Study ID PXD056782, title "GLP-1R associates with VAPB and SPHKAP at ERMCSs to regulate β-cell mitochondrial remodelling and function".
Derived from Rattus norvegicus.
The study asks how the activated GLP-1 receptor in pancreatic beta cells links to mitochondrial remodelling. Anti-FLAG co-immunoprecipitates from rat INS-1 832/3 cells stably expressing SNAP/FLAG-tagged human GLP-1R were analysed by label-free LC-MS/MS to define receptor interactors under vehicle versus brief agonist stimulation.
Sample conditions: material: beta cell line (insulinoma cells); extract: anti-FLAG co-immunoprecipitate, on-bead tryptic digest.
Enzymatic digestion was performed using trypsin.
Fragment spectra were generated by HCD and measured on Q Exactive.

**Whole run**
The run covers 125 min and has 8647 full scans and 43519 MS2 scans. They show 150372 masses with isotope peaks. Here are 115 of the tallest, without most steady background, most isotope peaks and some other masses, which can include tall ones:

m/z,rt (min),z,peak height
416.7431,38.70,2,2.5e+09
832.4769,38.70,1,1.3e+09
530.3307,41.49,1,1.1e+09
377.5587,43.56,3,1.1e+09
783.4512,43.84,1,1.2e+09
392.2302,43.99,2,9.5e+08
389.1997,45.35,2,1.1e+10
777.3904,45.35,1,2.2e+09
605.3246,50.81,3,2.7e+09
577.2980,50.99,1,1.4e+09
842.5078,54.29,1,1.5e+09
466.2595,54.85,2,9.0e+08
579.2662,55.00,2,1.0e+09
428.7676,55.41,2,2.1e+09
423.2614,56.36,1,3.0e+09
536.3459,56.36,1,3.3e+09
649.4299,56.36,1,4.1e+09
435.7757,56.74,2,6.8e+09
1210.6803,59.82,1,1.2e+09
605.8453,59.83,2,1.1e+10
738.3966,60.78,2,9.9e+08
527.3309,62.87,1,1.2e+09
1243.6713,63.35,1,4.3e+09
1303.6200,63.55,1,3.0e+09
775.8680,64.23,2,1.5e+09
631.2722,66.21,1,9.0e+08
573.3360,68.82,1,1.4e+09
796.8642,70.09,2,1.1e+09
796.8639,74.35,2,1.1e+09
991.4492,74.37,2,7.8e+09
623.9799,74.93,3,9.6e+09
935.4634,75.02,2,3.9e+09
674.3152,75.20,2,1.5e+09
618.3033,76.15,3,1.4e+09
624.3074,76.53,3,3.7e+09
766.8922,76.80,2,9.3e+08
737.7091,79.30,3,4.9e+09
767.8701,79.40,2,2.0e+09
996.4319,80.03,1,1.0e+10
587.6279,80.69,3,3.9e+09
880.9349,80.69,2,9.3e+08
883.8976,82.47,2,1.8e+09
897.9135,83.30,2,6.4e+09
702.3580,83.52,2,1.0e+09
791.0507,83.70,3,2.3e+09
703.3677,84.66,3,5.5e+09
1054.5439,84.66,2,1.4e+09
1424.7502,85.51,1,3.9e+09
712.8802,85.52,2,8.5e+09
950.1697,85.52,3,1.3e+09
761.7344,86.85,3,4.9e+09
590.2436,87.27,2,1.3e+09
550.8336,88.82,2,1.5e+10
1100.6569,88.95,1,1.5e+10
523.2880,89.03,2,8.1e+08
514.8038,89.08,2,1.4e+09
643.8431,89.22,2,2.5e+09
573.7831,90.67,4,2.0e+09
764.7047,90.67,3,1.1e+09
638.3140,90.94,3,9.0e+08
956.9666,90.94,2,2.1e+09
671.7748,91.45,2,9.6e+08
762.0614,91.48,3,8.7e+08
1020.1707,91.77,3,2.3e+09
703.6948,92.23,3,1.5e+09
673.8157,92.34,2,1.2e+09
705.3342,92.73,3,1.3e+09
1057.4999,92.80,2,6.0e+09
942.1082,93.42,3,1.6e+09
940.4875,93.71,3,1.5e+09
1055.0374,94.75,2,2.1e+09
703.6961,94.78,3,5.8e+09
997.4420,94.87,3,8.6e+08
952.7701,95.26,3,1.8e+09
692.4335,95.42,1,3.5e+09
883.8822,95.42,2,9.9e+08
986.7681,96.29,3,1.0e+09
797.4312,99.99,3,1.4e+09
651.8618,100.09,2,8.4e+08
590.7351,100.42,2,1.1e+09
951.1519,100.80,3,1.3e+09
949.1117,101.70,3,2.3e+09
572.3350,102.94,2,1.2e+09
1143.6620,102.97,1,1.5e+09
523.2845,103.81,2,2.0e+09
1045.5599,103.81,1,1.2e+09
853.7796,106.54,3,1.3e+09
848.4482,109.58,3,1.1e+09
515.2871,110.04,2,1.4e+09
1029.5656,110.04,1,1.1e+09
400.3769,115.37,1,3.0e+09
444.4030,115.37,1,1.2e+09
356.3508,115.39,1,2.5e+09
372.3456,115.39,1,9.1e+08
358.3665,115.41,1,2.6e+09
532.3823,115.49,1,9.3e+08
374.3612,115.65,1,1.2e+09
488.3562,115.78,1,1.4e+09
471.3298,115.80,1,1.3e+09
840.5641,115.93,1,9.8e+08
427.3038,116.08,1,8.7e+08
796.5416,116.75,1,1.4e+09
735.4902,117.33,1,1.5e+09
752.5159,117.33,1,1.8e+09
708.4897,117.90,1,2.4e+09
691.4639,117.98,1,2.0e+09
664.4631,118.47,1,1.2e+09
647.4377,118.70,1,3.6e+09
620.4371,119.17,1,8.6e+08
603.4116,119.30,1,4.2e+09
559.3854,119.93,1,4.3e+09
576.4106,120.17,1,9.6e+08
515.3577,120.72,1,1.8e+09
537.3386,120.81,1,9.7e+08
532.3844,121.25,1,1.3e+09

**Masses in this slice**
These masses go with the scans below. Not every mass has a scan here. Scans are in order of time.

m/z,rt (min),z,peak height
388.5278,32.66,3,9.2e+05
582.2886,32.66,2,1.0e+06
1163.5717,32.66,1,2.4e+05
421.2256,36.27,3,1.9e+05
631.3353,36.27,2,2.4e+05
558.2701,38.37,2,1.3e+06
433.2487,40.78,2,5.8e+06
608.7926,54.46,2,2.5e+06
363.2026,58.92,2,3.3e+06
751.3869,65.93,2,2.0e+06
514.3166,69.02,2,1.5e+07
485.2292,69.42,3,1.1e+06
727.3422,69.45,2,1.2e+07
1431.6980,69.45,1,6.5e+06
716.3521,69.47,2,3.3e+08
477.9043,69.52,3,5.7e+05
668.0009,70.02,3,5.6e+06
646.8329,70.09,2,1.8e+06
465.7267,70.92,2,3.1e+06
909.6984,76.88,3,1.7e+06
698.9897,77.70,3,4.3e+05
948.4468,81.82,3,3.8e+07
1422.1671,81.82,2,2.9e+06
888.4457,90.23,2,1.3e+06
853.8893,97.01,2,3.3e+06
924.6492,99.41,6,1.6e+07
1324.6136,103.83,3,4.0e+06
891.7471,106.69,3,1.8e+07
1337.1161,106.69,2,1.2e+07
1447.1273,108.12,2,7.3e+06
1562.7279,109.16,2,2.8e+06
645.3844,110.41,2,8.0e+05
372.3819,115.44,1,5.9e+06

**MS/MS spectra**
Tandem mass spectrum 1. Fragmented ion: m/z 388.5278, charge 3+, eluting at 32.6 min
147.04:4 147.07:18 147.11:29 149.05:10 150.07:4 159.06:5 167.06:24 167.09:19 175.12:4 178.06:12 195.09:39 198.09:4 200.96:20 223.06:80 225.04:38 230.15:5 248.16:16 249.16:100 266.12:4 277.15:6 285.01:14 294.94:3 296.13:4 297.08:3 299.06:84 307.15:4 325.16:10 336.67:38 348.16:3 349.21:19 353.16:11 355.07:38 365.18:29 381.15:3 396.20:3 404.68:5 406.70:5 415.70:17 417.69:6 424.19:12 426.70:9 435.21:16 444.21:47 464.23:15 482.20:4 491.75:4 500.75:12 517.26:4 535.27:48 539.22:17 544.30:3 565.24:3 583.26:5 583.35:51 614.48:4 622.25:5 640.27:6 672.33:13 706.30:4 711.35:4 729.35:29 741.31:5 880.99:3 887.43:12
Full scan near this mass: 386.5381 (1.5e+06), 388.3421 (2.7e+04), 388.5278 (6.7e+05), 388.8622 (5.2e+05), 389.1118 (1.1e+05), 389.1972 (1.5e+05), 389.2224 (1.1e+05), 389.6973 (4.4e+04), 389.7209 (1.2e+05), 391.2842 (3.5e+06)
Candidate peptides:
1) YIGTGHADTTK [firm]
Labelled peaks: 249.16: a2; 535.27: y5; 444.21: y9^2+; 195.09: internal GH; 336.67: y6^2+; 147.11: y1; 729.35: y7; 365.18: y7^2+; 167.09: internal GH-CO; 349.21: y3; 415.70: y8^2+; 435.21: y9-H2O^2+; 248.16: y2; 464.23: y4; 672.33: y6; 500.75: y10^2+; 887.43: y9; 353.16: internal GTGH; 277.15: b2; 406.70: y8-H2O^2+; 230.15: y2-H2O; 491.75: y10-H2O^2+; 266.12: internal GHA; 517.26: y5-H2O; 296.13: internal TGH; 381.15: internal GHAD

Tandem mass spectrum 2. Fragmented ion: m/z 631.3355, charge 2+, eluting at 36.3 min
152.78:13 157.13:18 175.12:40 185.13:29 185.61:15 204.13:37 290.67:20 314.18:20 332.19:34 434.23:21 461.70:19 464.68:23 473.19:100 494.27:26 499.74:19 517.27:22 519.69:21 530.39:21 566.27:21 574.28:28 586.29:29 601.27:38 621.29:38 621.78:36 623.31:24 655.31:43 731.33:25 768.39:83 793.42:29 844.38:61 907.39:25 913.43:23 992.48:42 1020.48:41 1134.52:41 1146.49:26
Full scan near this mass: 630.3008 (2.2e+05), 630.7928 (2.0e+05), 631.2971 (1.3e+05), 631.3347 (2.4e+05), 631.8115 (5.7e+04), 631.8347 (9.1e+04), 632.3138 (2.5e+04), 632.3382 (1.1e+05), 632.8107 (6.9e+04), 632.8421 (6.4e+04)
Candidate peptides:
1) LGVSHLGEHQGK [firm]
Labelled peaks: 768.39: y7; 655.31: y6; 992.48: y9; 204.13: y2; 332.19: y3; 793.42: b8; 494.27: b5; 566.27: y11-NH3^2+; 314.18: y3-H2O

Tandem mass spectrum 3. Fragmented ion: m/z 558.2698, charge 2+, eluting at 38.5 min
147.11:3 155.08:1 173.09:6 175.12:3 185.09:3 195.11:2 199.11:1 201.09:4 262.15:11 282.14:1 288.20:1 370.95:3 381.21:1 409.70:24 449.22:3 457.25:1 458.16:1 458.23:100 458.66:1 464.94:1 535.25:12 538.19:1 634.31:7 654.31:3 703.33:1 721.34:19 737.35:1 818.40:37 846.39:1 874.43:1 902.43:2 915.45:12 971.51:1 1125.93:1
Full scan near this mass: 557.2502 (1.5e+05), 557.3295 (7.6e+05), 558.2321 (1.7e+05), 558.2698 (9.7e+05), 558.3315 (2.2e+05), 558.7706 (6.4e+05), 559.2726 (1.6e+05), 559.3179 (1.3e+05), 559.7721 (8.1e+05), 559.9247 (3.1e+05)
Candidate peptides:
1) AEPPSVSGESR [firm]
Labelled peaks: 458.23: y9^2+; 818.40: y8; 409.70: y8^2+; 721.34: y7; 915.45: y9; 535.25: y5; 262.15: y2; 634.31: y6; 173.09: a2; 201.09: b2; 185.09: internal PS; 175.12: y1; 449.22: y9-H2O^2+; 195.11: internal PP; 381.21: internal PPSV; 703.33: y7-H2O; 282.14: internal PPS

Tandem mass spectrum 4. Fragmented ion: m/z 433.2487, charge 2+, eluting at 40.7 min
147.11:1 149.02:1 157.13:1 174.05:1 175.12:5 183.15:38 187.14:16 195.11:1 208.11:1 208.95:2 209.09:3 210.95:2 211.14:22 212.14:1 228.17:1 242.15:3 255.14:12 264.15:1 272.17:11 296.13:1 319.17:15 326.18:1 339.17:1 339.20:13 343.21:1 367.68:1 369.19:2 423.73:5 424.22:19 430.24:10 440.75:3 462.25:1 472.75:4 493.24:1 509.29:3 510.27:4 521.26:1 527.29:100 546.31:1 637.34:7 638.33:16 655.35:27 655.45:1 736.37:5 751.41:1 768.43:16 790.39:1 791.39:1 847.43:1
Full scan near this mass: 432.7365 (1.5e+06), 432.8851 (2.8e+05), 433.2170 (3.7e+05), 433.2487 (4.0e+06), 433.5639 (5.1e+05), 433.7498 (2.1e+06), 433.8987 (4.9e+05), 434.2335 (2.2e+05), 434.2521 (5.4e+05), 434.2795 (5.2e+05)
Candidate peptides:
1) PLQPSAPR [firm]
Labelled peaks: 527.29: y5; 183.15: a2; 655.35: y6; 211.14: b2; 768.43: y7; 638.33: y6-NH3; 319.17: y6-H2O^2+; 339.20: b3; 255.14: y2-NH3; 272.17: y2; 430.24: y4; 637.34: y6-H2O; 175.12: y1; 510.27: y5-NH3; 509.29: y5-H2O; 242.15: internal LQ; 326.18: y3-NH3; 343.21: y3; 264.15: y5^2+; 751.41: y7-NH3

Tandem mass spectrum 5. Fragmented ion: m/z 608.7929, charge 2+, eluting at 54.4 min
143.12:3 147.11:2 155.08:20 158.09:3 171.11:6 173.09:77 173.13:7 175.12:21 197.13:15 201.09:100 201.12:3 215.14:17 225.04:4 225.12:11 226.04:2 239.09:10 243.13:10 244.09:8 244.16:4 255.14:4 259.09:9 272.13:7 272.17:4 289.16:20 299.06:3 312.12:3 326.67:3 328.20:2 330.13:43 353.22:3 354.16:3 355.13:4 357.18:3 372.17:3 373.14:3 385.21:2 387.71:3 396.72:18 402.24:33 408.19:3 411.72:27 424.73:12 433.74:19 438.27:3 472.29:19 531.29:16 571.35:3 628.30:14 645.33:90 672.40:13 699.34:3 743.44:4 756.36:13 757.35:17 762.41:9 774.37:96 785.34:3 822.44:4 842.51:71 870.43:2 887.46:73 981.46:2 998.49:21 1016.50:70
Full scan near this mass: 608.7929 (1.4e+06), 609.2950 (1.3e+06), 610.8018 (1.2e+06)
Candidate peptides:
1) AEELENELNR [firm]
Labelled peaks: 201.09: b2; 774.37: y6; 645.33: y5; 173.09: a2; 887.46: y7; 1016.50: y8; 330.13: b3; 402.24: y3; 175.12: y1; 998.49: y8-H2O; 289.16: y2; 215.14: internal EL-CO; 757.35: y6-NH3; 531.29: y4; 628.30: y5-NH3; 756.36: y6-H2O; 225.12: internal EL-H2O; 243.13: internal EL; 259.09: internal EE; 244.09: internal EN; 272.13: y2-NH3; 355.13: internal ENE-H2O; 354.16: internal EEL-H2O; 372.17: internal EEL; 357.18: internal LEN; 158.09: y1-NH3; 373.14: internal ENE; 312.12: b3-H2O; 870.43: y7-NH3; 385.21: y3-NH3

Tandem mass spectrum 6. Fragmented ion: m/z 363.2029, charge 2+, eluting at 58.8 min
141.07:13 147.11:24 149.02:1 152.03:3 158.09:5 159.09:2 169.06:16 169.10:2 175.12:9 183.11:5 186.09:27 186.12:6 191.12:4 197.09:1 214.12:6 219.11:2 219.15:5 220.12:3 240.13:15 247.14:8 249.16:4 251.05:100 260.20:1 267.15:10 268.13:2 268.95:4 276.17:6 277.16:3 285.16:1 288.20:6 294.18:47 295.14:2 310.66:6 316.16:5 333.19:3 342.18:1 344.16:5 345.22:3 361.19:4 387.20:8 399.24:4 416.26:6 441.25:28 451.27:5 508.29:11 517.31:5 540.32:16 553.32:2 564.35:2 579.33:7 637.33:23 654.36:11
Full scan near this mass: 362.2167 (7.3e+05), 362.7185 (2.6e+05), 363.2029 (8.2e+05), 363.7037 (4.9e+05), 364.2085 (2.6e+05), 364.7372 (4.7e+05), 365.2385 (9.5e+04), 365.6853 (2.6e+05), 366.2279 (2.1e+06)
Candidate peptides: none found

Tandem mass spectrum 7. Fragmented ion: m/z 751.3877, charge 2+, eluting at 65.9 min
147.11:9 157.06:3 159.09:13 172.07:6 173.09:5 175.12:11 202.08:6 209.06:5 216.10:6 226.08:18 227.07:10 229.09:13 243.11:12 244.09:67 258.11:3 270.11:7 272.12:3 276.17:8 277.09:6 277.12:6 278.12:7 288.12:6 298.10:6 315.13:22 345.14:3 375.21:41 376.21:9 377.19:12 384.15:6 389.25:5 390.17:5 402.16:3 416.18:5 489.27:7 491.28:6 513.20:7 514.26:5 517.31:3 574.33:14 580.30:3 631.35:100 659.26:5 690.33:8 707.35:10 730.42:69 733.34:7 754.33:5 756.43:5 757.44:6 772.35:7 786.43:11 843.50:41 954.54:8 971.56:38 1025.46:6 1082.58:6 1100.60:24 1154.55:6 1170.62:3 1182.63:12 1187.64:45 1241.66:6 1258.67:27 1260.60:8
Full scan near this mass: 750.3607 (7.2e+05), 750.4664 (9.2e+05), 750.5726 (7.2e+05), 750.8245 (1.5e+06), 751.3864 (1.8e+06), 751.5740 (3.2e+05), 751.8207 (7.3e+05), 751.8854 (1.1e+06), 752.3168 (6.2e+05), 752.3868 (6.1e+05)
Candidate peptides:
1) DQASEQLVGGQLTR [firm]
Labelled peaks: 631.35: y6; 730.42: y7; 244.09: b2; 1187.64: y11; 843.50: y8; 971.56: y9; 1258.67: y12; 1100.60: y10; 315.13: b3; 226.08: b2-H2O; 574.33: y5; 243.11: internal GGQ; 175.12: y1; 227.07: b2-NH3; 276.17: y2; 954.54: y9-NH3; 270.11: internal ASE-H2O; 513.20: b5-H2O; 772.35: b7; 216.10: a2; 288.12: internal ASE; 384.15: b4-H2O; 1082.58: y10-H2O; 1241.66: y12-NH3; 298.10: b3-NH3; 416.18: internal QASE; 754.33: b7-H2O; 659.26: b6; 389.25: y3; 258.11: internal EQ; 345.14: internal SEQ; 1170.62: y11-NH3; 402.16: b4; 517.31: y4

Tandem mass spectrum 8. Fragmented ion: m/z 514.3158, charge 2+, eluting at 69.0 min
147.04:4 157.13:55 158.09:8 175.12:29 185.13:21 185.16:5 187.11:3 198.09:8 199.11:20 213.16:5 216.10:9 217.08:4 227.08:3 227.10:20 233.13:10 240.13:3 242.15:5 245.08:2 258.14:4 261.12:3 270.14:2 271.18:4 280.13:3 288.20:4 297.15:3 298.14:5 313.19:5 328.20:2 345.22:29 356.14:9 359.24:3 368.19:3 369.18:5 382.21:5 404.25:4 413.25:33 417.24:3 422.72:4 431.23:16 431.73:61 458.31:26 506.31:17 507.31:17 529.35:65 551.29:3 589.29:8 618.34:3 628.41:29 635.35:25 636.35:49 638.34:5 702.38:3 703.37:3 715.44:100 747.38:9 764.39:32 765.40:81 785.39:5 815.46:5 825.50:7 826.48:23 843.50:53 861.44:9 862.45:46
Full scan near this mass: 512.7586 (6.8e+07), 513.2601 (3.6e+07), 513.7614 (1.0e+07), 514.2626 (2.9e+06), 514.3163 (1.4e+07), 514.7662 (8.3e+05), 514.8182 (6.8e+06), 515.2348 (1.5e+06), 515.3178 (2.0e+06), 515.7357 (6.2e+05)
Candidate peptides:
1) ALQSVALGLR [firm]
Labelled peaks: 715.44: y7; 529.35: y5; 157.13: a2; 843.50: y8; 413.25: y8-H2O^2+; 345.22: y3; 628.41: y6; 175.12: y1; 458.31: y4; 826.48: y8-NH3; 185.13: b2; 216.10: internal QS; 198.09: internal QS-H2O; 158.09: y1-NH3; 382.21: b4-H2O; 313.19: b3; 242.15: internal LQ; 271.18: y2-NH3; 288.20: y2; 258.14: internal SVA; 187.11: internal SV; 240.13: internal SVA-H2O; 328.20: y3-NH3
Another precursor seems to contribute: YPEEFALR/2 at m/z 512.76, with 261.12: b2; 359.24: y3; 506.31: y4; 635.35: y5; 764.39: y6; 861.44: y7

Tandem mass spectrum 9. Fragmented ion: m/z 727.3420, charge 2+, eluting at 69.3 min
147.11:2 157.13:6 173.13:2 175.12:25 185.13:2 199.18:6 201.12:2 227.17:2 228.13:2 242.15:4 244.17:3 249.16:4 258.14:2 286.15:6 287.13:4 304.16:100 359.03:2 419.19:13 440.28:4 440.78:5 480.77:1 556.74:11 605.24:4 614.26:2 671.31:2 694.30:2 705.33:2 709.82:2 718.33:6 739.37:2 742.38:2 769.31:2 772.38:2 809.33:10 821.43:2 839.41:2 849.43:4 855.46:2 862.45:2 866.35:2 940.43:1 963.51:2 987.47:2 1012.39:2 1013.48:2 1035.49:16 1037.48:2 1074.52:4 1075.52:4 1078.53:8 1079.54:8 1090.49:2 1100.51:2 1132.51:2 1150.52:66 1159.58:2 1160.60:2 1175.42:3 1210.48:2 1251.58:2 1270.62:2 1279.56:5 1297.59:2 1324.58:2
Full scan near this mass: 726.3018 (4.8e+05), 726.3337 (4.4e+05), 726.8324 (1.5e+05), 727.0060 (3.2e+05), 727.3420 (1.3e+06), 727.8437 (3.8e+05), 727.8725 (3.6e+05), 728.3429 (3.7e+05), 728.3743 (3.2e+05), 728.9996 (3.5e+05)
Candidate peptides:
1) ILDSVGIEADDER, carrying a sodium ion in place of a proton (+21.982 Da) at an undetermined site [good]
Labelled peaks: 304.16: y2; 1150.52: b11; 175.12: y1; 1035.49: b10; 419.19: y3; 718.33: p-H2O^2+; 199.18: a2; 286.15: y2-H2O; 1279.56: b12; 605.24: y5; 849.43: b8; 287.13: y2-NH3; 227.17: b2; 1090.49: y10; 821.43: a8; 1210.48: y11-NH3; 1132.51: b11-H2O; 614.26: y11^2+

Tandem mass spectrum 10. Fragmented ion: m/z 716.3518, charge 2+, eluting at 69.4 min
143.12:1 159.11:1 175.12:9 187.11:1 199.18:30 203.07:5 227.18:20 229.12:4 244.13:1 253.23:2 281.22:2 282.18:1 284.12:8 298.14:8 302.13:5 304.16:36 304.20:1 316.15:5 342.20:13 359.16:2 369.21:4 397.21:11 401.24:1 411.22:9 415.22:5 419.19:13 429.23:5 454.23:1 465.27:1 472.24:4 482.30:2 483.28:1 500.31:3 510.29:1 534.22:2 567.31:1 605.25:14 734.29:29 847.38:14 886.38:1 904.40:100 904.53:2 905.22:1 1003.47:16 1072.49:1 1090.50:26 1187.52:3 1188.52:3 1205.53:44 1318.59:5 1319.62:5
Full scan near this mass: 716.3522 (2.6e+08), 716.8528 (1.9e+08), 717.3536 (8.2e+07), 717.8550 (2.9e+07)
Relative to scan 9, this peptide measures about 21.98 Da lighter. Shared peaks include scan 9's b2, y1, y2, y3, y5 and y10.
Candidate peptides:
1) ILDSVGIEADDER [firm]
Labelled peaks: 904.40: y8; 1205.53: y11; 304.16: y2; 199.18: a2; 734.29: y6; 1090.50: y10; 227.18: b2; 1003.47: y9; 847.38: y7; 605.25: y5; 419.19: y3; 342.20: b3; 175.12: y1; 411.22: b4-H2O; 298.14: internal LDS-H2O; 284.12: internal DSV-H2O; 316.15: internal LDS; 415.22: internal LDSV; 302.13: internal DSV; 203.07: internal DS; 429.23: b4; 229.12: internal LD; 1188.52: y11-H2O isotope; 1187.52: y11-H2O; 359.16: internal DSVG; 534.22: y4; 886.38: y8-H2O; 159.11: internal SV-CO; 244.13: internal SVG; 510.29: b5-H2O; 567.31: b6-H2O; 1072.49: y10-H2O; 401.24: a4; 187.11: internal SV

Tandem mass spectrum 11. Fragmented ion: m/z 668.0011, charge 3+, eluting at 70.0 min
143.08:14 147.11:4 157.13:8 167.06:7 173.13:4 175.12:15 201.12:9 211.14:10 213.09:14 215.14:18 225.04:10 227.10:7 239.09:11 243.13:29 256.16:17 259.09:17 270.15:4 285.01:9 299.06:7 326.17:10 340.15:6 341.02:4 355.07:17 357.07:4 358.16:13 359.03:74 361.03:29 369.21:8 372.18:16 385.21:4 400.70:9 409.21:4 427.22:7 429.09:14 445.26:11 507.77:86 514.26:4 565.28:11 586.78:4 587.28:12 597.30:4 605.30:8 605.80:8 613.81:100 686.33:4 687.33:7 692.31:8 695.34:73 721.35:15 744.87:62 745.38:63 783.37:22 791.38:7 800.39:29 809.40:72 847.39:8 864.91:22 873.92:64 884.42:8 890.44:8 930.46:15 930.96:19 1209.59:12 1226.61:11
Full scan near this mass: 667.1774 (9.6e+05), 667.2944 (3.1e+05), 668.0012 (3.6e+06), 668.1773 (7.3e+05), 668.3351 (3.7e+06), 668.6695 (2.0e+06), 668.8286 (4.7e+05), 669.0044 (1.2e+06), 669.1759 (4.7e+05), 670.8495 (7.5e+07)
Candidate peptides:
1) AALEEVYPDLTPEENRR [firm]
Labelled peaks: 613.81: y10^2+; 507.77: y8^2+; 695.34: y11^2+; 809.40: y13^2+; 873.92: y14^2+; 745.38: y12^2+ isotope; 744.87: y12^2+; 243.13: internal LE; 800.39: y6; 864.91: y14-H2O^2+; 783.37: y6-NH3; 215.14: internal LT; 256.16: b3; 259.09: internal EE; 372.18: internal LEE; 175.12: y1; 930.46: y15^2+; 213.09: internal PD; 143.08: b2; 358.16: internal EEV; 1209.59: y10-NH3; 1226.61: y10; 445.26: y3; 565.28: y9^2+; 326.17: internal PDL; 400.70: y6^2+; 605.80: y10-NH3^2+ isotope; 884.42: y7-NH3; 605.30: y10-NH3^2+; 227.10: internal PE; 427.22: internal PDLT; 340.15: internal EEV-H2O; 385.21: b4

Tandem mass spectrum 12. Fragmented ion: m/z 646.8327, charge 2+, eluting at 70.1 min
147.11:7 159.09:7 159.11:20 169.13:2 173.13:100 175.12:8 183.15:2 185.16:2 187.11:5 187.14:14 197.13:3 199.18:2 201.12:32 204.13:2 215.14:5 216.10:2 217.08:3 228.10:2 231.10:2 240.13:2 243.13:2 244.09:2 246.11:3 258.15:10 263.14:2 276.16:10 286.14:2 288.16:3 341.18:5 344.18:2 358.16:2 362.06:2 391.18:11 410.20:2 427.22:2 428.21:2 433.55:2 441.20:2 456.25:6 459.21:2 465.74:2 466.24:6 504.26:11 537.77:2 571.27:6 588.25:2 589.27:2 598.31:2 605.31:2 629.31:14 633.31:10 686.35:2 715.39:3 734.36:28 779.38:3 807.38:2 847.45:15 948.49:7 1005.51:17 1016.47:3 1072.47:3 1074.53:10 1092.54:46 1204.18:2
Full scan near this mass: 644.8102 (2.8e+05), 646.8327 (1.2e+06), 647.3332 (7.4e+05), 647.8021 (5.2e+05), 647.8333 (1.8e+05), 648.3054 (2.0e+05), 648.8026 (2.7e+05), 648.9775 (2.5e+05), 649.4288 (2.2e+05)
Candidate peptides:
1) SLSGTLTELDEK [firm]
Labelled peaks: 173.13: a2; 1092.54: y10; 201.12: b2; 734.36: y6; 1005.51: y9; 847.45: y7; 187.14: internal TL-CO; 504.26: y4; 391.18: y3; 1074.53: y10-H2O; 276.16: y2; 633.31: y5; 258.15: y2-H2O; 147.11: y1; 948.49: y8; 215.14: internal TL; 246.11: internal SGT; 288.16: b3; 197.13: internal TL-H2O; 428.21: b5-H2O; 537.77: y10-H2O^2+; 344.18: internal LTE; 228.10: internal SGT-H2O; 459.21: internal TELD; 231.10: internal TE; 465.74: y8-H2O^2+; 358.16: internal ELD; 243.13: internal EL

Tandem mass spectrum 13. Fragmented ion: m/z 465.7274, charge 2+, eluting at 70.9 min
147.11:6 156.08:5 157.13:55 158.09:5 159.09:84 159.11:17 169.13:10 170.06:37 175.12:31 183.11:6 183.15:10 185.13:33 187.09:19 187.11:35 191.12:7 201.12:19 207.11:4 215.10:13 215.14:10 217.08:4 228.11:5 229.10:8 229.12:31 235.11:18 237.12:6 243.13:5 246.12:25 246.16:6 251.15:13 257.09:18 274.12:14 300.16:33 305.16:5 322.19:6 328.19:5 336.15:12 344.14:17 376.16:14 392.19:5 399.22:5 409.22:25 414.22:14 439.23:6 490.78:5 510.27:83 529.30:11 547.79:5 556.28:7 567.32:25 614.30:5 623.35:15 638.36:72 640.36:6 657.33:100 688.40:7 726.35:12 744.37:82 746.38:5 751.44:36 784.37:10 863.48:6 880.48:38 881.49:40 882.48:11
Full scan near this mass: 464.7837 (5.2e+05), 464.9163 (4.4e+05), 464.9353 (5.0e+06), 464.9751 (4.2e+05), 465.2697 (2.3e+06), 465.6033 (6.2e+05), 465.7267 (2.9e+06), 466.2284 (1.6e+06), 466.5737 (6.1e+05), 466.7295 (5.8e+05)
Candidate peptides:
1) WSFTYAR [firm]
Labelled peaks: 657.33: y5; 159.09: immonium W; 510.27: y4; 744.37: y6; 175.12: y1; 246.12: a2; 409.22: y3; 274.12: b2; 726.35: y6-H2O; 336.15: internal SFT; 246.16: y2; 392.19: y3-NH3; 158.09: y1-NH3

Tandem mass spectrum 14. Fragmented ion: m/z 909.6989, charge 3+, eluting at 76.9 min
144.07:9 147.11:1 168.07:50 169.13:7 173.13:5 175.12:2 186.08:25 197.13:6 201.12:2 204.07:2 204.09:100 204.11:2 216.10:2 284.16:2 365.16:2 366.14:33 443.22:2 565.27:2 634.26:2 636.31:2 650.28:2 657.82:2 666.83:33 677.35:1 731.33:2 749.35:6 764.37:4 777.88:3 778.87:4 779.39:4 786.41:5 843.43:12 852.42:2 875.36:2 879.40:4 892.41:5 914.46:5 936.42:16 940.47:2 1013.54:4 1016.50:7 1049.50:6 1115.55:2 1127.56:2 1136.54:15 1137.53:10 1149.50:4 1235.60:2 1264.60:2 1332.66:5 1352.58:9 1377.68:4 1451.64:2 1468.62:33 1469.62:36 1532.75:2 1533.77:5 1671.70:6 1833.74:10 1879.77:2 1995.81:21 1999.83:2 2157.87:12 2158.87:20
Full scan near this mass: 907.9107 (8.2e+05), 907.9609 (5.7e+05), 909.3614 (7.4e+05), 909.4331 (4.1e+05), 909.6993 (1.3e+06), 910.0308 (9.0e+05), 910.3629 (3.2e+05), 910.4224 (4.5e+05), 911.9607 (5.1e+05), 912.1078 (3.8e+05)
Candidate peptides: none found

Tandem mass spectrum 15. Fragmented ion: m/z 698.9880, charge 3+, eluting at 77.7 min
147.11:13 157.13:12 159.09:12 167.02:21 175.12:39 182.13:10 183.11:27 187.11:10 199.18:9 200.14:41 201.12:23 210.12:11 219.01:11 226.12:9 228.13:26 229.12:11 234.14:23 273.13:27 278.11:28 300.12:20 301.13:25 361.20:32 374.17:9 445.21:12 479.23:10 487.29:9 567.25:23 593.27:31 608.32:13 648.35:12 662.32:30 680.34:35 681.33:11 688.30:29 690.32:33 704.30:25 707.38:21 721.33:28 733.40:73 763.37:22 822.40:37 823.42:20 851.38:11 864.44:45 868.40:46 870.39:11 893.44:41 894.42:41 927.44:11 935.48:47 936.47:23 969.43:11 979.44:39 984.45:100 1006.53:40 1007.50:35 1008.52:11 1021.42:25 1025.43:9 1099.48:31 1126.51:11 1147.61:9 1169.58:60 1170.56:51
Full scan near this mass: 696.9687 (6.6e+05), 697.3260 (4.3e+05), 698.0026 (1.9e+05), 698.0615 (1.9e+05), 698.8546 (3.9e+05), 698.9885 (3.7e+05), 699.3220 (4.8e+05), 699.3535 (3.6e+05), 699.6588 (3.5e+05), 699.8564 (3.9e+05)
Candidate peptides:
1) NLN(+0.98)HSLPSDFTFQNMNSK [tentative]
2) N(+0.98)LNHSLPSDFTFQNMNSK [speculative]
Labelled peaks under the best match: 868.40: y7; 200.14: a2; 979.44: b9; 680.34: b6; 1099.48: y9-NH3; 593.27: y5; 662.32: b6-H2O; 721.33: y6; 228.13: b2; 704.30: y6-NH3; 234.14: y2; 567.25: b5; 300.12: internal PSD; 147.11: y1; 851.38: y7-NH3; 210.12: b2-H2O; 969.43: y8; 1126.51: b10; 479.23: y4

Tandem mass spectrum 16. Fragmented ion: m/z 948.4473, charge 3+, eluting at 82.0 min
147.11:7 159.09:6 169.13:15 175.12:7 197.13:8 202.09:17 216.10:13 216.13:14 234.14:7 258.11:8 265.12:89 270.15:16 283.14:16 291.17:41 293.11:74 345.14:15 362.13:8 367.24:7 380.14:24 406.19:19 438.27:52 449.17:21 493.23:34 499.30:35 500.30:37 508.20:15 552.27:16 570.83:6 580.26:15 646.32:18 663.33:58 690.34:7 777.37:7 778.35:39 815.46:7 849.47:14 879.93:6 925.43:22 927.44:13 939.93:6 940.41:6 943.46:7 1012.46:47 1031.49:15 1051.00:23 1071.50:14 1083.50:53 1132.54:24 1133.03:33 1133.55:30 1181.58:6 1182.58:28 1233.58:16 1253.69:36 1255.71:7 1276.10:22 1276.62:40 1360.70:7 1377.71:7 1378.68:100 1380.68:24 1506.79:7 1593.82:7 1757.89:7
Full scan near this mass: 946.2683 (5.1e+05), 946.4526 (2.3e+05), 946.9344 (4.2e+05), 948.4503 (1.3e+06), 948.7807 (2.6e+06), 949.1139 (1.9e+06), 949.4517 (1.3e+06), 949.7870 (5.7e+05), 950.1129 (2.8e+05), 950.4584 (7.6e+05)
Candidate peptides:
1) YESSLYSQEYSKPVVASFN(+0.98)GLSDGSK [firm]
Labelled peaks: 1378.68: y14; 265.12: a2; 293.11: b2; 663.33: y7; 1083.50: y11; 1012.46: y10; 291.17: y3; 778.35: y8; 493.23: y5; 1182.58: y12; 1132.54: y21^2+; 380.14: b3; 1051.00: y20^2+; 1276.10: y24^2+; 925.43: y9; 449.17: b4-H2O; 406.19: y4; 552.27: a5; 508.20: internal YSQE; 169.13: internal PV-CO; 580.26: b5; 345.14: internal SQE; 216.13: y2-H2O; 216.10: internal SQ; 258.11: internal QE; 197.13: internal PV; 362.13: b3-H2O; 1593.82: y16; 943.46: y18^2+; 1506.79: y15; 147.11: y1; 367.24: internal PVVA; 234.14: y2; 940.41: b8-H2O

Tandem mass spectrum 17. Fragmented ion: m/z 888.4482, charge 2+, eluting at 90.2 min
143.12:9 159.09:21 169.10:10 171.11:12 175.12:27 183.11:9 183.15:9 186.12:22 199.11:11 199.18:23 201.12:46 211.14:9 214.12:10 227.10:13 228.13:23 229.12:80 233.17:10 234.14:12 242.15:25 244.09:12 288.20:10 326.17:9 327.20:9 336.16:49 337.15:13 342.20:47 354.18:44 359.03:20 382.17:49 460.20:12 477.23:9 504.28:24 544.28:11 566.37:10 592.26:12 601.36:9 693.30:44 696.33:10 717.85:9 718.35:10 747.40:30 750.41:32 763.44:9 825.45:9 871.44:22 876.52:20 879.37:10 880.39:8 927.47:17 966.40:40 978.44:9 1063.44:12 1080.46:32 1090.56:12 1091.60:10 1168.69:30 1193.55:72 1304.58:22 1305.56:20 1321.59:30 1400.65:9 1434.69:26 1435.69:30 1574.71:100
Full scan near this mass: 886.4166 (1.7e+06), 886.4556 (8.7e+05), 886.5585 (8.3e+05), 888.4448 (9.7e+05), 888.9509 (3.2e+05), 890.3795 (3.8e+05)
Candidate peptides:
1) DLILQCLDDKDESIR [firm]
Labelled peaks: 229.12: b2; 1193.55: y10; 342.20: b3; 201.12: a2; 747.40: y6; 1435.69: y12 isotope; 1321.59: y11; 175.12: y1; 1434.69: y12; 504.28: y4; 1304.58: y11-NH3; 460.20: internal KDES; 288.20: y2; 718.35: y12^2+ isotope; 717.85: y12^2+

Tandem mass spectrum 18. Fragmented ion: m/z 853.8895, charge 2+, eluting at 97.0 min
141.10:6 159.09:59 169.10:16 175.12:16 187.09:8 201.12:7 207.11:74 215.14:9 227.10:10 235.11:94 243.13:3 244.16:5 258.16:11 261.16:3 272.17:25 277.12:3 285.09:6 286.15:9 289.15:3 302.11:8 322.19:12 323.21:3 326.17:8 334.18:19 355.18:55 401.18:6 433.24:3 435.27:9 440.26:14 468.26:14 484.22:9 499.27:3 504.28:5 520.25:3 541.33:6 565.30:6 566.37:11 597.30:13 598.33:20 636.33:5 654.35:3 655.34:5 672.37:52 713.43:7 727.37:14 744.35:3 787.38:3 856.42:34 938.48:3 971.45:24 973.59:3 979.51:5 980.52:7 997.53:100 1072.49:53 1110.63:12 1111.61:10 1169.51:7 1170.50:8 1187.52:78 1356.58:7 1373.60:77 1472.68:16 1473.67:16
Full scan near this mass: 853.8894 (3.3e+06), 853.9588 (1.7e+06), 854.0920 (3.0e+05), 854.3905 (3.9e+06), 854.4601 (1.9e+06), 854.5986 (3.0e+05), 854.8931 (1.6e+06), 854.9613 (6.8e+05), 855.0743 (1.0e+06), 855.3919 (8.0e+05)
Candidate peptides:
1) AYVWDTDEEYLFR [firm]
Labelled peaks: 235.11: b2; 1187.52: y9; 1373.60: y10; 207.11: a2; 159.09: immonium W; 1072.49: y8; 856.42: y6; 971.45: y7; 598.33: y4; 334.18: b3; 1472.68: y11; 175.12: y1; 727.37: y5; 322.19: y2; 258.16: internal VW-CO; 286.15: internal VW; 435.27: y3; 302.11: internal WD; 1170.50: y9-NH3; 1169.51: y9-H2O; 1356.58: y10-NH3; 401.18: internal VWD; 261.16: internal LF; 520.25: b4
Another precursor seems to contribute: EIPAWIPLDPAAANTK/2 at m/z 853.96, with 243.13: b2; 433.24: y4; 504.28: y5; 597.30: b5; 672.37: y7; 997.53: y10

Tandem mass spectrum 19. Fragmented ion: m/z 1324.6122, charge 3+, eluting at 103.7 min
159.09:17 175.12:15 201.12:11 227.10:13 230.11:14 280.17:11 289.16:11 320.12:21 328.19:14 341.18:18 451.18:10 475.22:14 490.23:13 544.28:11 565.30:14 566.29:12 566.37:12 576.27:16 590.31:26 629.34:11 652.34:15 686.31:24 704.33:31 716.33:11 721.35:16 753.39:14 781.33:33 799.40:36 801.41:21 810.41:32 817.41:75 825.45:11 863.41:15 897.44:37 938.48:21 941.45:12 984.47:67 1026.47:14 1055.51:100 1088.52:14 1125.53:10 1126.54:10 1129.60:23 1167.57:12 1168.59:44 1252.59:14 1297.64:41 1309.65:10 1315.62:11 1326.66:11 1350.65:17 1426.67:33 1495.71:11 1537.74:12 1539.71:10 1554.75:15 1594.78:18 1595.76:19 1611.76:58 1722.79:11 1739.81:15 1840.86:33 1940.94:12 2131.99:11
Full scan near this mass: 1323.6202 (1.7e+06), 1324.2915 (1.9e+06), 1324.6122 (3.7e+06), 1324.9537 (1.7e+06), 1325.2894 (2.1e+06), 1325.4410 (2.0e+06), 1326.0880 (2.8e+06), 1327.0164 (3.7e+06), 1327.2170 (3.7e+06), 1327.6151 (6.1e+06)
Candidate peptides:
1) GFDFQWPQPDKPMFFYVTQGQEEIASSGTSYLNR as its M+1 isotope [fair]
2) GFDFQWPQ(+0.98)PDKPMFFYVTQGQEEIASSGTSYLNR [speculative]
Labelled peaks under the best match: 1055.51: y10; 984.47: y9; 1611.76: y15; 1168.59: y11; 1297.64: y12; 897.44: y8; 781.33: b6; 1840.86: y17; 1426.67: y13; 810.41: y7; 320.12: b3; 1595.76: y28^2+; 341.18: internal PDK; 159.09: immonium W; 175.12: y1; 1739.81: y16; 652.34: y5; 1554.75: y14; 230.11: internal TQ; 753.39: y6; 565.30: y4; 566.29: internal PQPDK; 1722.79: y16-NH3; 201.12: internal VT; 289.16: y2; 1125.53: y20^2+

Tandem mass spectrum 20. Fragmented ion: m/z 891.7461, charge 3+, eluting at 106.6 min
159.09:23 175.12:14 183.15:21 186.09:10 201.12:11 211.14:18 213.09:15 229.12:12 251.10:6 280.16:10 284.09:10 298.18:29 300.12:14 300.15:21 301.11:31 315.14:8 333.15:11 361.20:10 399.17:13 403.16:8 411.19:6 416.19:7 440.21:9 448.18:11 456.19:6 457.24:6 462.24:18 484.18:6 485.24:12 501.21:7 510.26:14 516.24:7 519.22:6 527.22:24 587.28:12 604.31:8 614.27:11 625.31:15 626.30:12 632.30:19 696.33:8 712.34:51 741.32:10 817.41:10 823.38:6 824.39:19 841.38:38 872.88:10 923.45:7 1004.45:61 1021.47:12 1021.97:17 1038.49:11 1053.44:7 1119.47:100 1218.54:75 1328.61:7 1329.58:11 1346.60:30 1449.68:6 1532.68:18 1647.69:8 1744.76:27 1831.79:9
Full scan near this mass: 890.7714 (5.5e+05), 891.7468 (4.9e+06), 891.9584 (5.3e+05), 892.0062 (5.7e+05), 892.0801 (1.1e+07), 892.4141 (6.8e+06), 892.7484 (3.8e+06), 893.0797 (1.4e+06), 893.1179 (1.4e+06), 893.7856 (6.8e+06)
Candidate peptides:
1) GQDLAFPLSPDWQVDYESYTWR [firm]
Labelled peaks: 1119.47: y8; 1218.54: y9; 1004.45: y7; 712.34: y5; 841.38: y6; 301.11: b3; 1346.60: y10; 298.18: internal PLS; 1744.76: y13; 527.22: internal PDWQ; 159.09: immonium W; 300.15: internal DLA; 183.15: internal PL-CO; 632.30: b6; 462.24: y3; 1532.68: y11; 211.14: internal PL; 1021.97: y16^2+ isotope; 213.09: internal PD; 625.31: y4; 175.12: y1; 300.12: internal SPD; 510.26: internal PLSPD; 399.17: internal PDW; 1021.47: y16^2+; 229.12: internal DL; 485.24: b5; 1329.58: y10-NH3; 201.12: internal LS; 186.09: b2; 280.16: internal PLS-H2O; 284.09: b3-NH3; 872.88: y13^2+; 361.20: y2; 741.32: internal PDWQVD; 1831.79: y14; 1647.69: y12; 604.31: a6; 315.14: internal WQ; 251.10: internal SY; 457.24: a5; 823.38: y6-H2O

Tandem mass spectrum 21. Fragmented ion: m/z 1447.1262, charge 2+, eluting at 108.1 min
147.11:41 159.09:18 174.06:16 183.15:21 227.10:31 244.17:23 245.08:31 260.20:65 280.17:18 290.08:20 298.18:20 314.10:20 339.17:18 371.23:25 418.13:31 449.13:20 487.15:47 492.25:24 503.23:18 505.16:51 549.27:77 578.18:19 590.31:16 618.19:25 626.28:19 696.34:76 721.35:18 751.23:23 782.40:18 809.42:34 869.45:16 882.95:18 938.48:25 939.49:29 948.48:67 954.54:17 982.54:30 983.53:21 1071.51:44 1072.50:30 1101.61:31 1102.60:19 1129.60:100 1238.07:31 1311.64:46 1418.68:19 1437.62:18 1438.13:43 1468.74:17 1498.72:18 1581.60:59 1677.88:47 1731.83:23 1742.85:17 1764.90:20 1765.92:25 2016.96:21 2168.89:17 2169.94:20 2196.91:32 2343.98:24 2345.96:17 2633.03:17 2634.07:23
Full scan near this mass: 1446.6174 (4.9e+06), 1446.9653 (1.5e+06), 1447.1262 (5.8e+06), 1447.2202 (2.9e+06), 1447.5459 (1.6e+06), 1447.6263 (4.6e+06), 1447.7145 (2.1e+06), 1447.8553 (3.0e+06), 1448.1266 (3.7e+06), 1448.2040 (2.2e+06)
Candidate peptides:
1) (+43.01)-MEDSMDMDMSPLRPQNYLFGCELK [fair]
Labelled peaks: 549.27: y5; 696.34: y6; 948.48: y16^2+; 260.20: y2; 1677.88: y14; 1311.64: y11; 1071.51: y18^2+; 1438.13: p-H2O^2+; 147.11: y1; 809.42: y7; 1238.07: y21^2+; 939.49: y16-H2O^2+; 1765.92: y15 isotope; 371.23: y3-H2O; 492.25: y4; 2634.07: b22; 1764.90: y15; 449.13: internal DSMD; 290.08: internal GCE; 298.18: internal SPL; 782.40: y13-NH3^2+; 882.95: y15^2+; 280.17: internal SPL-H2O; 503.23: internal PQNY

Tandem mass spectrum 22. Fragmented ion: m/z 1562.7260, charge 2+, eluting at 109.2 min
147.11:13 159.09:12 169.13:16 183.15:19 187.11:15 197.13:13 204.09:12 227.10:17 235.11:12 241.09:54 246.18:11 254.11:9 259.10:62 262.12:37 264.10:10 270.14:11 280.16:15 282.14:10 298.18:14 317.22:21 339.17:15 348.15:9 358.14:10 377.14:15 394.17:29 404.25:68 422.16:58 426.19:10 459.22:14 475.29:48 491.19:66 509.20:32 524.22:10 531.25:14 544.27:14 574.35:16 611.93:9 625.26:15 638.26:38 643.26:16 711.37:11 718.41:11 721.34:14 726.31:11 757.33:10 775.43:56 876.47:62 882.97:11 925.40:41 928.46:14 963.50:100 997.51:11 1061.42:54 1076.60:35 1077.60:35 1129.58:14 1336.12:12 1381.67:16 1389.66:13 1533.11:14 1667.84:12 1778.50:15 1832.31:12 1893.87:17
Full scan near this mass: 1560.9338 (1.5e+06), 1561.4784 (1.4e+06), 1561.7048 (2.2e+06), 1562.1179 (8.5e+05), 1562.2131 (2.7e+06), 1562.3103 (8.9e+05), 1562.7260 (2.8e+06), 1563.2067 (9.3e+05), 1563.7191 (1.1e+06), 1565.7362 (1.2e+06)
Candidate peptides:
1) FNVGEDCPVFDGLFEFCQLSTGGSVASAVK as its M+1 isotope [good]
Labelled peaks: 963.50: y11; 404.25: y4; 876.47: y10; 775.43: y9; 475.29: y5; 262.12: b2; 1077.60: y12 isotope; 1076.60: y12; 317.22: y3; 574.35: y6; 459.22: internal PVFD; 147.11: y1; 718.41: y8; 246.18: y2

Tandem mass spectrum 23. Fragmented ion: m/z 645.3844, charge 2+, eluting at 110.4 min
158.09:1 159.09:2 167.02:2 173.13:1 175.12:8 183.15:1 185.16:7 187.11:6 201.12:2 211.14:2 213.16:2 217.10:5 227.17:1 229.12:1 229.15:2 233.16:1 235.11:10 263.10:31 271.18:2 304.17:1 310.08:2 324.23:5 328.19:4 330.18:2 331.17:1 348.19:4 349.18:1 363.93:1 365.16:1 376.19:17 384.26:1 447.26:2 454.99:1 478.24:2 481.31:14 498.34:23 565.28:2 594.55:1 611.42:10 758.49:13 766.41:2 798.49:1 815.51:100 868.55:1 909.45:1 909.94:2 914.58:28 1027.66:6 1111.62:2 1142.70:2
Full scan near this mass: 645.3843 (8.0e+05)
Candidate peptides:
1) FDLVGFIPLLR [firm]
Labelled peaks: 815.51: y7; 263.10: b2; 914.58: y8; 498.34: y4; 376.19: b3; 481.31: y4-NH3; 758.49: y6; 611.42: y5; 235.11: a2; 175.12: y1; 185.16: internal LV-CO; 1027.66: y9; 324.23: internal IPL; 348.19: a3; 328.19: internal DLV; 211.14: internal IP; 271.18: y2-NH3; 1142.70: y10; 201.12: internal DL-CO; 213.16: internal LV; 183.15: internal IP-CO; 798.49: y7-NH3; 229.12: internal DL; 384.26: y3-NH3; 304.17: internal VGF; 158.09: y1-NH3; 227.17: internal LL

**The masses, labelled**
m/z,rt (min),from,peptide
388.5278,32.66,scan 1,YIGTGHADTTK
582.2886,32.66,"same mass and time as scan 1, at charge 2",YIGTGHADTTK
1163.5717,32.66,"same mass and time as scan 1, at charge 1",YIGTGHADTTK
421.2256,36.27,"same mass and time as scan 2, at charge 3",LGVSHLGEHQGK
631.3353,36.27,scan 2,LGVSHLGEHQGK
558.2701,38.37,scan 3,AEPPSVSGESR
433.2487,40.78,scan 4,PLQPSAPR
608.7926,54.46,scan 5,AEELENELNR
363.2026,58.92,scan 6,no label
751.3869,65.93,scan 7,DQASEQLVGGQLTR
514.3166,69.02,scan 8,ALQSVALGLR
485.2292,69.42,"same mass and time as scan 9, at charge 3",ILDSVGIEADDER + a sodium ion in place of a proton (+21.982 Da) (site open)
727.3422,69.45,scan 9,"ILDSVGIEADDER, carrying a sodium ion in place of a proton (+21.982 Da) at an undetermined site"
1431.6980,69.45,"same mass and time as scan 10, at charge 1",ILDSVGIEADDER
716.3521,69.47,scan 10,ILDSVGIEADDER
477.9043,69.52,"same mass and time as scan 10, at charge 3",ILDSVGIEADDER
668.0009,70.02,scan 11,AALEEVYPDLTPEENRR
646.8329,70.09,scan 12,SLSGTLTELDEK
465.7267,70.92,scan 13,WSFTYAR
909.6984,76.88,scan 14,no label
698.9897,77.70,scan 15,NLN(+0.98)HSLPSDFTFQNMNSK (site uncertain)
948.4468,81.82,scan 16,YESSLYSQEYSKPVVASFN(+0.98)GLSDGSK
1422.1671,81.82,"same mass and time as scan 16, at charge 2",YESSLYSQEYSKPVVASFN(+0.98)GLSDGSK
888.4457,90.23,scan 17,DLILQCLDDKDESIR
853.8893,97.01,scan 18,AYVWDTDEEYLFR
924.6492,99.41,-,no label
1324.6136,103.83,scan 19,GFDFQWPQPDKPMFFYVTQGQEEIASSGTSYLNR as its M+1 isotope (uncertain)
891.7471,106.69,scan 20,GQDLAFPLSPDWQVDYESYTWR
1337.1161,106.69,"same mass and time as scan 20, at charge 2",GQDLAFPLSPDWQVDYESYTWR
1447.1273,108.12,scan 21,(+43.01)-MEDSMDMDMSPLRPQNYLFGCELK (uncertain)
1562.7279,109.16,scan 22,FNVGEDCPVFDGLFEFCQLSTGGSVASAVK as its M+1 isotope
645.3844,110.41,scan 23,FDLVGFIPLLR
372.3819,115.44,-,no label